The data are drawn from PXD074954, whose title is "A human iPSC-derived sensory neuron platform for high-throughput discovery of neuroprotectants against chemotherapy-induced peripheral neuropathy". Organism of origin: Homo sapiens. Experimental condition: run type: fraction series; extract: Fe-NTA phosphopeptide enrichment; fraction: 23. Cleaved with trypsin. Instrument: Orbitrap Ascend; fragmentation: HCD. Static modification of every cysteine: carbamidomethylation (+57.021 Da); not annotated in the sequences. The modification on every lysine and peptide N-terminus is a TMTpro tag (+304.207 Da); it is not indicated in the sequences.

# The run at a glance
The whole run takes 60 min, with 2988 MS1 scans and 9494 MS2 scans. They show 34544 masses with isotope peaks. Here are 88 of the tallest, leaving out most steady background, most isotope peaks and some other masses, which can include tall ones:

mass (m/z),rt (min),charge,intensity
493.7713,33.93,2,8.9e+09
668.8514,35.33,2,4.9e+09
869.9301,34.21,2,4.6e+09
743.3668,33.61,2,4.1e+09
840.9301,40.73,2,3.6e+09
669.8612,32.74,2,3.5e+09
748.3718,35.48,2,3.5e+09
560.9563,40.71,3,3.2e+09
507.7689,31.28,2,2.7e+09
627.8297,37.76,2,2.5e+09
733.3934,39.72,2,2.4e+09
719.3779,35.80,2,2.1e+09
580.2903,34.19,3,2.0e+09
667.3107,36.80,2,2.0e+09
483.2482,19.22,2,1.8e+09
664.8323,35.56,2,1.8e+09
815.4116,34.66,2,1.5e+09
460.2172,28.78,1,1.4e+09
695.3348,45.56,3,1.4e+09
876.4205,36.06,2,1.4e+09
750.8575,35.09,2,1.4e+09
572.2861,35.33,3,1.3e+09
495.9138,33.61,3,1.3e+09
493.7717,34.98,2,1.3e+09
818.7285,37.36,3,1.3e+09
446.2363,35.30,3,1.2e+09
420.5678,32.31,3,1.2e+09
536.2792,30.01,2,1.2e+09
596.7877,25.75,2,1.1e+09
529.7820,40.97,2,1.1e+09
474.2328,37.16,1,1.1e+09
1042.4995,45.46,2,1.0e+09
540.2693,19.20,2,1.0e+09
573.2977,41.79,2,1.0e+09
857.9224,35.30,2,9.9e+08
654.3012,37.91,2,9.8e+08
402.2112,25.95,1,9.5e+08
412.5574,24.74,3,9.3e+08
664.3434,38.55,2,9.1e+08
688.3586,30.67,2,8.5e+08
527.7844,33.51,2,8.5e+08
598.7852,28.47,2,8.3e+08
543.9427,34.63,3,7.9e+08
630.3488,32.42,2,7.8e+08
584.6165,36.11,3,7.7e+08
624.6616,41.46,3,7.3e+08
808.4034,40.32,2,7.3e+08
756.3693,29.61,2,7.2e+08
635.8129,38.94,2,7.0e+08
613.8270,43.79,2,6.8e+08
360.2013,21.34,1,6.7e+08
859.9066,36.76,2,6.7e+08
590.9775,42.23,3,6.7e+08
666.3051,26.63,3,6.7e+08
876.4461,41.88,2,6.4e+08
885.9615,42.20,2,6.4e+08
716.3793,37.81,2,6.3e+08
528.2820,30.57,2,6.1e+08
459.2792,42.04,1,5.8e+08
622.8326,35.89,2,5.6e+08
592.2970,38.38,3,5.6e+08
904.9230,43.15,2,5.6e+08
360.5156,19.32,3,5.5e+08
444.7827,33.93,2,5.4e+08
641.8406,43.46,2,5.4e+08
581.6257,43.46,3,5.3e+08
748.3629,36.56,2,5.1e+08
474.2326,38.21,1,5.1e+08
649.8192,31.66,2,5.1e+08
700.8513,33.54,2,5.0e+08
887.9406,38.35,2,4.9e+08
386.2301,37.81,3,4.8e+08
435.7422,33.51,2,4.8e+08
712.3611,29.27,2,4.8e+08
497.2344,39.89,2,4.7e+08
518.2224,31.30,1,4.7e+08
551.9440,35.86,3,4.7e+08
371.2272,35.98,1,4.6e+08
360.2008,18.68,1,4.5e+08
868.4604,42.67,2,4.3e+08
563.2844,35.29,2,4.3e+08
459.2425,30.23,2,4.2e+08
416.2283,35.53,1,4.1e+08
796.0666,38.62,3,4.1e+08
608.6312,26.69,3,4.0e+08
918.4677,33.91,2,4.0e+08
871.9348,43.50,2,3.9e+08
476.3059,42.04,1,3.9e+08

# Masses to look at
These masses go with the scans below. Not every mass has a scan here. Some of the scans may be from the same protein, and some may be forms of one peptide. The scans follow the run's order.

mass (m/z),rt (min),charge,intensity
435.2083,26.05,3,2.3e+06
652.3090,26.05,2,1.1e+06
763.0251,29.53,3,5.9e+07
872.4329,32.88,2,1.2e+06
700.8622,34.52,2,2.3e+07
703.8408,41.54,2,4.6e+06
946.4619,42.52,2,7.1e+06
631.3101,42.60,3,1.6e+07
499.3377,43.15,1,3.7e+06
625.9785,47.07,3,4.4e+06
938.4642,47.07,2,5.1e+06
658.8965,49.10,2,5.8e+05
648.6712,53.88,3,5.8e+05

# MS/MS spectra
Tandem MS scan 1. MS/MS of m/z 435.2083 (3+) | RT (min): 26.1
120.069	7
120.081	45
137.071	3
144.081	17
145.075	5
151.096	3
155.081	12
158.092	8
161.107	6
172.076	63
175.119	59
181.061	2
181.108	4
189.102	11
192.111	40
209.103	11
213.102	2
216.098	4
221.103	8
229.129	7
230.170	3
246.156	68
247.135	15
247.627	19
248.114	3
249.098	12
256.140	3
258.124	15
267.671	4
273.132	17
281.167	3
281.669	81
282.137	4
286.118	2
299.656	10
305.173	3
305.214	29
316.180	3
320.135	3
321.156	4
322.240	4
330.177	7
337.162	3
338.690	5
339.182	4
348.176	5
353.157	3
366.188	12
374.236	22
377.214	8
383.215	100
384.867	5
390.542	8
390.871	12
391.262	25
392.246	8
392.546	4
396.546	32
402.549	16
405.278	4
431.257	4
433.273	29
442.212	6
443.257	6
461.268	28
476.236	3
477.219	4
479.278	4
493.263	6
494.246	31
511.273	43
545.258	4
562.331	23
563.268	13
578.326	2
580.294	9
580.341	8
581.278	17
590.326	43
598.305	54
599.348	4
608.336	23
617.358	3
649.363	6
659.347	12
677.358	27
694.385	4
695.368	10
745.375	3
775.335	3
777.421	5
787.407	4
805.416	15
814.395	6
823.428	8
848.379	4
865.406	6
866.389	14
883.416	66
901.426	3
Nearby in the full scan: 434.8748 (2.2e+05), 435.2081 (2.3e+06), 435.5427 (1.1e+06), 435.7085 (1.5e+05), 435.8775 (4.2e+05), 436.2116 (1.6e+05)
Peptide candidates:
1) SS[Phospho]FSQHAR: high
From: Prelamin-A/C (LMNA, P02545)
Assigned peaks:
120.081,immonium F
158.092,y1-NH3+
175.119,y1+
181.108,int(HA-CO)
192.111,y3++
209.103,int(HA)
216.098,int(SQ)
229.129,y2-NH3+
246.156,y2+
247.627,y4-NH3++
256.140,y4++
299.656,y5++
305.214,whole tag
337.162,int(QHA)
353.157,int(SQH)
366.188,y3-NH3+
383.215,y3+
392.246,b1+
402.549,p-H3PO4+++
461.268,b2-H3PO4+
493.263,y4-H2O+
494.246,y4-NH3+
511.273,y4+
580.294,y5-H2O+
581.278,y5-NH3+
598.305,y5+
608.336,b3-H3PO4+
695.368,b4-H3PO4+
745.375,y6+
775.335,b4-H2O+
814.395,y7-H3PO4+
823.428,b5-H3PO4+

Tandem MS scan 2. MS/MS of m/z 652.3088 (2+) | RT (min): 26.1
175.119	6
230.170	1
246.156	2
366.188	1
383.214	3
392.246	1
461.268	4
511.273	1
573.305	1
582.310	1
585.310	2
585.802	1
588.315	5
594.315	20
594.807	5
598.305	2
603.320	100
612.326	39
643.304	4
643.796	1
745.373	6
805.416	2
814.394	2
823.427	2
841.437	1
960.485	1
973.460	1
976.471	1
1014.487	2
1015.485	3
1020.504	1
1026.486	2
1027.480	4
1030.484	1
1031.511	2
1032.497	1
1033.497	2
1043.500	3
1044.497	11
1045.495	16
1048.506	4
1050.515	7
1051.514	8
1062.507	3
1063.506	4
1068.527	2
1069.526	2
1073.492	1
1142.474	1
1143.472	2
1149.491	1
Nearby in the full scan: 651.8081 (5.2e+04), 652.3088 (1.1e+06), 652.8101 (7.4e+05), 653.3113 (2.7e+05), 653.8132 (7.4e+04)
Same neutral mass as scan 1, in a different charge state and at about the same time. The peaks in common include scan 1's b1+, y1+, y2+, y3+, y4+, y5+ and y6+.
Peptide candidates:
1) SS[Phospho]FSQHAR: high
From: Prelamin-A/C (LMNA, P02545)
Assigned peaks:
175.119,y1+
246.156,y2+
366.188,y3-NH3+
383.214,y3+
392.246,b1+
461.268,b2-H3PO4+
511.273,y4+
598.305,y5+
603.320,p-H3PO4++
643.304,p-H2O++
643.796,p-NH3++
745.373,y6+
814.394,y7-H3PO4+
823.427,b5-H3PO4+
960.485,b6-H3PO4+

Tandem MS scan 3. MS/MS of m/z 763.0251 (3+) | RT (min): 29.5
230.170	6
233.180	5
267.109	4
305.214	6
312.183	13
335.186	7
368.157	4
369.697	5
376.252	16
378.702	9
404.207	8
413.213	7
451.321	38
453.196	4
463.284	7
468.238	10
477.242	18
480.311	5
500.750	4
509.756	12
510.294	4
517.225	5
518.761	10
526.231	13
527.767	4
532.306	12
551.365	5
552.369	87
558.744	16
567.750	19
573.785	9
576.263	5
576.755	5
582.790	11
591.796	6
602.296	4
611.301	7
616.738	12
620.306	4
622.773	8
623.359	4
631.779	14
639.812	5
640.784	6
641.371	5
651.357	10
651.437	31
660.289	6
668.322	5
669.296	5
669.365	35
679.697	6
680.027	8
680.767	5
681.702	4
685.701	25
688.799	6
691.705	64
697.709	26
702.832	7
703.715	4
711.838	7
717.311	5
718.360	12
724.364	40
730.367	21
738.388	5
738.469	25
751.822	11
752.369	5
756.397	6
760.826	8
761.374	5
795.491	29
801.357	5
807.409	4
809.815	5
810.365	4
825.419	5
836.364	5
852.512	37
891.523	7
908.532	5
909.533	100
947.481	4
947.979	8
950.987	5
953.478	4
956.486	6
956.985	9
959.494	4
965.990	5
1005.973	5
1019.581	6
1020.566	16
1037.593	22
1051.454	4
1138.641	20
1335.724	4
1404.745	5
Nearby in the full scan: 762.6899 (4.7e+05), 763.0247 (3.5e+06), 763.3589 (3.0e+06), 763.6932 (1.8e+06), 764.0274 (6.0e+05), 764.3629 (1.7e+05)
Peptide candidates:
1) ASS[Phospho]HSS[Phospho]QTQGGGSVTK: high
From: Prelamin-A/C (LMNA, P02545)
Assigned peaks:
305.214,whole tag
335.186,b4-H3PO4++
376.252,b1+
378.702,b5-H3PO4++
451.321,y1+
463.284,b2+
510.294,y8-H2O++
526.231,b7-H3PO4++
532.306,b3-H3PO4+
552.369,y2+
576.755,b8-H3PO4++
616.738,b8-H2O++
640.784,b9-H3PO4++
651.437,y3+
669.296,b10-H3PO4++
669.365,b4-H3PO4+
680.767,b9-H2O++
730.367,p-H3PO4+++
738.469,y4+
756.397,b5-H3PO4+
795.491,y5+
809.815,b13-H2O++
836.364,b5-H2O+
852.512,y6+
891.523,y7-H2O+
909.533,y7+
1019.581,y8-H2O+
1020.566,y8-NH3+
1037.593,y8+
1051.454,b7-H3PO4+
1138.641,y9+
1335.724,y11-H3PO4+

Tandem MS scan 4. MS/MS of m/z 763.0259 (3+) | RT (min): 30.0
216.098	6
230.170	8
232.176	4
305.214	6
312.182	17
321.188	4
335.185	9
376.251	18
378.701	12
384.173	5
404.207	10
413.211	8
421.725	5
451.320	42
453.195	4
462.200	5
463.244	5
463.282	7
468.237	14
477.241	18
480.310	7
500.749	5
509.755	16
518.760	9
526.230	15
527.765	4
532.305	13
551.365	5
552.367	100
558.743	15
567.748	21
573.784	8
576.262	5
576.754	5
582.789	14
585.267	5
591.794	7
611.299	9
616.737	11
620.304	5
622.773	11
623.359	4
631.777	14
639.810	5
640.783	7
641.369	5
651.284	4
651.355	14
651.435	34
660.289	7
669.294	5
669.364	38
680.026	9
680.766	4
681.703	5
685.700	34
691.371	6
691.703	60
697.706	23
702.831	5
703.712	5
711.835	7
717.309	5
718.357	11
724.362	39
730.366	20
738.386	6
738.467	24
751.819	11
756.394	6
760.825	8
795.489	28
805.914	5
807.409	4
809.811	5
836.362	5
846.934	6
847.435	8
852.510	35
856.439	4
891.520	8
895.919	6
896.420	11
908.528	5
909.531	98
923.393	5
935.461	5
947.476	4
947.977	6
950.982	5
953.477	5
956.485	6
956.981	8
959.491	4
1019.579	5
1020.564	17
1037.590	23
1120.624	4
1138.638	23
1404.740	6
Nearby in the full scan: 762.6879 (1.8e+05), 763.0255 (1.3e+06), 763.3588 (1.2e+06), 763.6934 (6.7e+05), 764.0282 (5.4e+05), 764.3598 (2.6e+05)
Same precursor as scan 3. Recurring here: that scan's y2+, y3+, y4+, y5+, y6+, y7+, y8+ and y9+.
Peptide candidates:
1) ASS[Phospho]HSS[Phospho]QTQGGGSVTK: high
From: Prelamin-A/C (LMNA, P02545)
Assigned peaks:
305.214,whole tag
335.185,b4-H3PO4++
376.251,b1+
378.701,b5-H3PO4++
384.173,b4++
451.320,y1+
462.200,b6-H3PO4++
463.282,b2+
526.230,b7-H3PO4++
532.305,b3-H3PO4+
552.367,y2+
576.754,b8-H3PO4++
616.737,b8-H2O++
640.783,b9-H3PO4++
651.435,y3+
669.294,b10-H3PO4++
669.364,b4-H3PO4+
680.766,b9-H2O++
730.366,p-H3PO4+++
738.467,y4+
756.394,b5-H3PO4+
795.489,y5+
809.811,b13-H2O++
836.362,b5-H2O+
852.510,y6+
891.520,y7-H2O+
909.531,y7+
923.393,b6-H3PO4+
1019.579,y8-H2O+
1020.564,y8-NH3+
1037.590,y8+
1120.624,y9-H2O+
1138.638,y9+

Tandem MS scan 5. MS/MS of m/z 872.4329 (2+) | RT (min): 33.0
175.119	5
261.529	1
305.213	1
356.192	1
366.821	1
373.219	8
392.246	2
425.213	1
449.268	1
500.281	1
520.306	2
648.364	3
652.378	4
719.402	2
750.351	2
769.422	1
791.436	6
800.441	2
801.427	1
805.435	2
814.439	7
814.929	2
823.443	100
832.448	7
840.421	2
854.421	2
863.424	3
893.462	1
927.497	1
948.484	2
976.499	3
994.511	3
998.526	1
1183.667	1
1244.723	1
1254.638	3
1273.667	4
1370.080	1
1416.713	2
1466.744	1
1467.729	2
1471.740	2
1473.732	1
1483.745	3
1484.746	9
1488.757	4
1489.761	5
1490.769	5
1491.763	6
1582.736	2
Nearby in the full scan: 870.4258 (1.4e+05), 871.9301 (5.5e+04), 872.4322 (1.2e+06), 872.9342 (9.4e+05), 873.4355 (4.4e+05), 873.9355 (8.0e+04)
Peptide candidates:
1) SGAQASSTPLS[Phospho]PTR: very high
From: Prelamin-A/C (LMNA, P02545)
Assigned peaks:
175.119,y1+
305.213,whole tag
356.192,y3-NH3+
373.219,y3+
392.246,b1+
449.268,b2+
520.306,b3+
648.364,b4+
652.378,y6-H3PO4+
719.402,b5+
750.351,y6+
823.443,p-H3PO4++
863.424,p-H2O++
893.462,b7+
927.497,y9-H3PO4+
976.499,b8-H2O+
994.511,b8+
998.526,y10-H3PO4+
1254.638,y13-H3PO4+
1273.667,b11-H3PO4+

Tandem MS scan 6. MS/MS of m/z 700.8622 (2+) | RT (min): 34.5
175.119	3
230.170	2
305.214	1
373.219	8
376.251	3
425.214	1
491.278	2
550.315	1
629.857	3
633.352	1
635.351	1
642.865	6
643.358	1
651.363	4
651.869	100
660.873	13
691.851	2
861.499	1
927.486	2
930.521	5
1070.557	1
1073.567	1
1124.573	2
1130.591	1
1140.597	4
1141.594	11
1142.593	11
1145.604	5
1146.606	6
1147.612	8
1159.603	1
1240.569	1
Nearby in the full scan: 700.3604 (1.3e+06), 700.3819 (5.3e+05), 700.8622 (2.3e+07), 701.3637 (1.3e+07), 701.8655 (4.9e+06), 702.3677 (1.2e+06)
Relative to scan 5, this peptide measures about 343.14 Da lighter. Recurring here: scan 5's y1+ and y3+. Shifted by that mass: that scan's b5+ to 376.251 (b1+ here), b7+ to 550.315 (b3+ here), b8+ to 651.363 (b4+ here).
Peptide candidates:
1) ASSTPLS[Phospho]PTR: very high
From: Prelamin-A/C (LMNA, P02545)
Assigned peaks:
175.119,y1+
305.214,whole tag
373.219,y3+
376.251,b1+
550.315,b3+
633.352,b4-H2O+
651.363,b4+
651.869,p-H3PO4++
691.851,p-H2O++
861.499,b6+
927.486,y9-H3PO4+
930.521,b7-H3PO4+

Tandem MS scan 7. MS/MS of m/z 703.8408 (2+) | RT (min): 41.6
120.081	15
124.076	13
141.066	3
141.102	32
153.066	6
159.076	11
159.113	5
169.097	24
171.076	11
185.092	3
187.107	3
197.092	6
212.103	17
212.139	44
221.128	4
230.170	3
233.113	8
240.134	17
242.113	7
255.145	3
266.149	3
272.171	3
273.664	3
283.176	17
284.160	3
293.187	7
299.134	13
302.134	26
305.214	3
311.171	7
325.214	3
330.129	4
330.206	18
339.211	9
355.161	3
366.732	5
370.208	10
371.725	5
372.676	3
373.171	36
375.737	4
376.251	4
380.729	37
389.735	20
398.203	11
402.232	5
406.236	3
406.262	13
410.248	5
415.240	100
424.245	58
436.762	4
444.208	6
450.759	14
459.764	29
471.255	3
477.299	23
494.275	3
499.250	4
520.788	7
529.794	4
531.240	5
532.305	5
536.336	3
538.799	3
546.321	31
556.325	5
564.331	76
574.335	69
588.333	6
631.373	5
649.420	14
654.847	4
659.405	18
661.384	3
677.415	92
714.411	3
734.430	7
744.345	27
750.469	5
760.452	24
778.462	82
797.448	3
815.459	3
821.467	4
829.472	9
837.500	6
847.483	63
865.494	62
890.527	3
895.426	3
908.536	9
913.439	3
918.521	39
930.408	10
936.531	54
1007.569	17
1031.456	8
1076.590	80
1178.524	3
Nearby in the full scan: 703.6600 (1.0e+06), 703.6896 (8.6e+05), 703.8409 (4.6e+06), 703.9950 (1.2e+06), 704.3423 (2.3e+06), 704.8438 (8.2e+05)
Peptide candidates:
1) TASLTSAAS[Phospho]VD: very high
From: Protein NDRG2 (NDRG2, Q9UN36)
Assigned peaks:
141.066,int(AS-H2O)
159.076,int(AS)
233.113,y2+
302.134,y3-H3PO4+
305.214,whole tag
373.171,y4-H3PO4+
406.262,b1+
444.208,y5-H3PO4+
477.299,b2+
531.240,y6-H3PO4+
536.336,a3+
546.321,b3-H2O+
564.331,b3+
649.420,a4+
654.847,p-H3PO4++
659.405,b4-H2O+
677.415,b4+
750.469,a5+
760.452,b5-H2O+
778.462,b5+
837.500,a6+
847.483,b6-H2O+
865.494,b6+
908.536,a7+
918.521,b7-H2O+
936.531,b7+
1007.569,b8+
1076.590,b9-H3PO4+

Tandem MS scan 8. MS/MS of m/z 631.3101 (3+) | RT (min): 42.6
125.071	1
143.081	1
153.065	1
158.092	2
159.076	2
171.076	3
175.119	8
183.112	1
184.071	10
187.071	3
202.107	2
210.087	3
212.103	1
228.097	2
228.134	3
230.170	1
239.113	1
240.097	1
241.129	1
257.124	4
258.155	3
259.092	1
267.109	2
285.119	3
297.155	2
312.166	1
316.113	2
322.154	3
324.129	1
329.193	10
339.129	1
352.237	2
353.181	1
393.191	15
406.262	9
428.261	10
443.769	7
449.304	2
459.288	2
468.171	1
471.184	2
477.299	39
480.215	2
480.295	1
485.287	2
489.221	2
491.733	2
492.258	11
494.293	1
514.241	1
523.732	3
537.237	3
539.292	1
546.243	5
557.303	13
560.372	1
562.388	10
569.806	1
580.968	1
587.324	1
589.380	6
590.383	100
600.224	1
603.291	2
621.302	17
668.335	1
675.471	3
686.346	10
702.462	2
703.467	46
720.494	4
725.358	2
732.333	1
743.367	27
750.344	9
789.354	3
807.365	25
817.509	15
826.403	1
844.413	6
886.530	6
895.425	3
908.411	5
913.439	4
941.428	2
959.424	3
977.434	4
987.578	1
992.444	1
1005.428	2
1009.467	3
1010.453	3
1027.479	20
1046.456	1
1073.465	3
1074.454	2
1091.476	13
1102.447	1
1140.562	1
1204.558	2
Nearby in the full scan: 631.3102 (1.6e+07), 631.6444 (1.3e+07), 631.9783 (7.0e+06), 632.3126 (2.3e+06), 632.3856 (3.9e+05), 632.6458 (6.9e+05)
Peptide candidates:
1) TALINS[Phospho]TGEEVAM[Oxidation]R: very high
From: Prelamin-A/C (LMNA, P02545)
Assigned peaks:
153.065,y2-NH3++
158.092,y1-NH3+
159.076,int(TG)
175.119,y1+
187.071,int(GE)
228.134,int(IN)
258.155,y2-CH4SO+
259.092,int(EE)
316.113,int(GEE)
322.154,y2+
329.193,y3-CH4SO+
393.191,y3+
406.262,b1+
428.261,y4-CH4SO+
449.304,a2+
459.288,b2-H2O+
477.299,b2+
489.221,y9-H3PO4++
492.258,y4+
546.243,y10-H3PO4++
557.303,y5-CH4SO+
562.388,a3+
590.383,b3+
603.291,y5-H2O+
621.302,y5+
675.471,a4+
686.346,y6-CH4SO+
703.467,b4+
732.333,y6-H2O+
743.367,y7-CH4SO+
750.344,y6+
789.354,y7-H2O+
807.365,y7+
817.509,b5+
844.413,y8-CH4SO+
886.530,b6-H3PO4+
908.411,y8+
977.434,y9-H3PO4+
987.578,b7-H3PO4+
1091.476,y10-H3PO4+
1204.558,y11-H3PO4+

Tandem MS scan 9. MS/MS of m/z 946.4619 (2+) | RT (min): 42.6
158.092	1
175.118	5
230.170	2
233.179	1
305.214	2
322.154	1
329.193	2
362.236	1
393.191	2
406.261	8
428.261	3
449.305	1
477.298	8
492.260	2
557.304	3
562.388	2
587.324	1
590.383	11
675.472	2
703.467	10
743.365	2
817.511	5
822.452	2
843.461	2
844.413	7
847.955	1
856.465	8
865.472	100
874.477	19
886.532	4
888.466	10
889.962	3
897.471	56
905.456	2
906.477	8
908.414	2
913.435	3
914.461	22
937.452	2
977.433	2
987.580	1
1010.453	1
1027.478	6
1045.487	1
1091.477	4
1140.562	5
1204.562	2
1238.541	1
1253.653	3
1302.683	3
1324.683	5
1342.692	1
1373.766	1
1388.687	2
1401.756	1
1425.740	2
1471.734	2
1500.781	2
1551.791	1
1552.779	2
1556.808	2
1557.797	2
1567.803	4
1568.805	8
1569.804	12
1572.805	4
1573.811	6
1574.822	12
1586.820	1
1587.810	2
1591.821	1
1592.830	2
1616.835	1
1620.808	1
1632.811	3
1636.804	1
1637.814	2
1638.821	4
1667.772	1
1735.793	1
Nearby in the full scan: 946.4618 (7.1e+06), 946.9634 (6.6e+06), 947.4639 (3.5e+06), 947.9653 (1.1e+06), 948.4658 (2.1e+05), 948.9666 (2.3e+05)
The same neutral mass as scan 8, at another charge and at about the same time. Recurring here: that scan's b3+, b4+, b5+, y1+, y2+, y3+, y4+ and y8+.
Peptide candidates:
1) TALINS[Phospho]TGEEVAM[Oxidation]R: very high
From: Prelamin-A/C (LMNA, P02545)
Assigned peaks:
158.092,y1-NH3+
175.118,y1+
305.214,whole tag
322.154,y2+
329.193,y3-CH4SO+
393.191,y3+
406.261,b1+
428.261,y4-CH4SO+
449.305,a2+
477.298,b2+
492.260,y4+
557.304,y5-CH4SO+
562.388,a3+
590.383,b3+
675.472,a4+
703.467,b4+
743.365,y7-CH4SO+
817.511,b5+
844.413,y8-CH4SO+
886.532,b6-H3PO4+
897.471,p-H3PO4++
908.414,y8+
914.461,p-CH4SO++
937.452,p-H2O++
977.433,y9-H3PO4+
987.580,b7-H3PO4+
1091.477,y10-H3PO4+
1204.562,y11-H3PO4+
1238.541,y11-CH4SO+
1302.683,b10-H3PO4+
1388.687,y13-H3PO4+
1401.756,b11-H3PO4+

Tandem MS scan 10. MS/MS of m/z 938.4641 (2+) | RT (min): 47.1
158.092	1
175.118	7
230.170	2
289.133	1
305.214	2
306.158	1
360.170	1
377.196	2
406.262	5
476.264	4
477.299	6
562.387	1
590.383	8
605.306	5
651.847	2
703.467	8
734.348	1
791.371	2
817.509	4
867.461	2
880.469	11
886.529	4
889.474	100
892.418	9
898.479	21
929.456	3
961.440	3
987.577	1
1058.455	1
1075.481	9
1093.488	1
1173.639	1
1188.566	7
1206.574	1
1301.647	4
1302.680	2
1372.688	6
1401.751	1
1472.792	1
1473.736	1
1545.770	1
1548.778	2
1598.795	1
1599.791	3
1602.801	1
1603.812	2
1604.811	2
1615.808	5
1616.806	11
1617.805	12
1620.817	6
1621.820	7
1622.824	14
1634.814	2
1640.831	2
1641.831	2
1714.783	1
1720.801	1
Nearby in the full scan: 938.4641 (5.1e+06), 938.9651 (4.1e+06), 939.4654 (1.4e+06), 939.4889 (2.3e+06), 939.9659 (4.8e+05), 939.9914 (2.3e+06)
Compared with scan 8, the neutral mass is about 15.99 Da lighter. Shared peaks include scan 8's b1+, b2+, b3+, b4+, b5+ and y1+. Moved by the same mass: scan 8's y2+ to 306.158, y3+ to 377.196, y4+ to 476.264, y5+ to 605.306, y6+ to 734.348.
Peptide candidates:
1) TALINS[Phospho]TGEEVAMR: very high
From: Prelamin-A/C (LMNA, P02545)
Assigned peaks:
158.092,y1-NH3+
175.118,y1+
289.133,y2-NH3+
305.214,whole tag
306.158,y2+
360.170,y3-NH3+
377.196,y3+
406.262,b1+
476.264,y4+
477.299,b2+
562.387,a3+
590.383,b3+
605.306,y5+
703.467,b4+
734.348,y6+
791.371,y7+
817.509,b5+
886.529,b6-H3PO4+
889.474,p-H3PO4++
892.418,y8+
929.456,p-H2O++
961.440,y9-H3PO4+
987.577,b7-H3PO4+
1075.481,y10-H3PO4+
1173.639,b9-H3PO4+
1188.566,y11-H3PO4+
1301.647,y12-H3PO4+
1302.680,b10-H3PO4+
1372.688,y13-H3PO4+
1401.751,b11-H3PO4+
1472.792,b12-H3PO4+

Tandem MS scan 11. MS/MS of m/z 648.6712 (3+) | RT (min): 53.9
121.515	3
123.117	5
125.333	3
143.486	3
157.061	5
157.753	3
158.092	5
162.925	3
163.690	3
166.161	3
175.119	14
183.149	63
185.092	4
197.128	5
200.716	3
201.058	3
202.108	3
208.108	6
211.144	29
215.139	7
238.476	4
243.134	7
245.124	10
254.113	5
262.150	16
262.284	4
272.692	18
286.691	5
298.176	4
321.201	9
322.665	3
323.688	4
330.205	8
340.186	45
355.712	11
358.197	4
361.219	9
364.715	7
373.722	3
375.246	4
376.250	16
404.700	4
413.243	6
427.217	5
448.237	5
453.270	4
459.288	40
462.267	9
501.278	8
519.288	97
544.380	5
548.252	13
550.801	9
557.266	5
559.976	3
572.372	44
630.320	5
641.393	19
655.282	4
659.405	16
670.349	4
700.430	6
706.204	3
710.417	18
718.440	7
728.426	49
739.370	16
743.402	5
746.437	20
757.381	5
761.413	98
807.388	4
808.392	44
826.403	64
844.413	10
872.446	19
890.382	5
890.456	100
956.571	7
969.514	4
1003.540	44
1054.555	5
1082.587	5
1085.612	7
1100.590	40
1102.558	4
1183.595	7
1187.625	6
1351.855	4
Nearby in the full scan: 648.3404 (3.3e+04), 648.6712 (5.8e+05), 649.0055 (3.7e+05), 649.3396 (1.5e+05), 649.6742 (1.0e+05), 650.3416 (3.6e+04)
Peptide candidates:
1) AT[Phospho]ISSPLELEGTVSR: very high
From: BLOC-1-related complex subunit 6 (BORCS6, Q96GS4)
Assigned peaks:
158.092,y1-NH3+
175.119,y1+
183.149,int(PL-CO)
185.092,int(SP)
211.144,int(PL)
215.139,int(LE-CO)
243.134,int(LE)
245.124,y2-NH3+
262.150,y2+
298.176,int(SPL)
340.186,int(PLE)
361.219,y3+
376.250,b1+
427.217,int(SPLE)
453.270,int(PLEL)
459.288,b2-H3PO4+
462.267,y4+
501.278,y5-H2O+
519.288,y5+
550.801,y10++
557.266,b2+
572.372,b3-H3PO4+
630.320,y6-H2O+
659.405,b4-H3PO4+
670.349,b3+
739.370,b4-H2O+
743.402,y7-H2O+
746.437,b5-H3PO4+
757.381,b4+
761.413,y7+
826.403,b5-H2O+
844.413,b5+
872.446,y8-H2O+
890.456,y8+
956.571,b7-H3PO4+
1003.540,y9+
1054.555,b7+
1082.587,y10-H2O+
1085.612,b8-H3PO4+
1100.590,y10+
1183.595,b8+
1187.625,y11+

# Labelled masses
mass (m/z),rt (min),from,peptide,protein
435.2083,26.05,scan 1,SS[Phospho]FSQHAR,LMNA
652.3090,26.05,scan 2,SS[Phospho]FSQHAR,LMNA
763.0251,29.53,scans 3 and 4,ASS[Phospho]HSS[Phospho]QTQGGGSVTK,LMNA
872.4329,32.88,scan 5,SGAQASSTPLS[Phospho]PTR,LMNA
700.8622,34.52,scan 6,ASSTPLS[Phospho]PTR,LMNA
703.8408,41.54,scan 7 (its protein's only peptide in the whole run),TASLTSAAS[Phospho]VD,NDRG2 (rests on one peptide)
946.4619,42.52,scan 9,TALINS[Phospho]TGEEVAM[Oxidation]R,LMNA
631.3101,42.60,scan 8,TALINS[Phospho]TGEEVAM[Oxidation]R,LMNA
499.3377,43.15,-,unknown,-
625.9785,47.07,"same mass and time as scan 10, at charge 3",TALINS[Phospho]TGEEVAMR,LMNA
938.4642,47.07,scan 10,TALINS[Phospho]TGEEVAMR,LMNA
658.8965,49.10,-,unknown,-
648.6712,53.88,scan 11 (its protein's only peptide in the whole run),AT[Phospho]ISSPLELEGTVSR,BORCS6 (rests on one peptide)

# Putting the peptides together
- Scans 1, 2, 3, 4, 5, 6, 8, 9 and 10: 5 peptides of Prelamin-A/C (LMNA, P02545). These scans cover residues 12-25, 402-417, 428-435 and 528-541 of its 664 residues.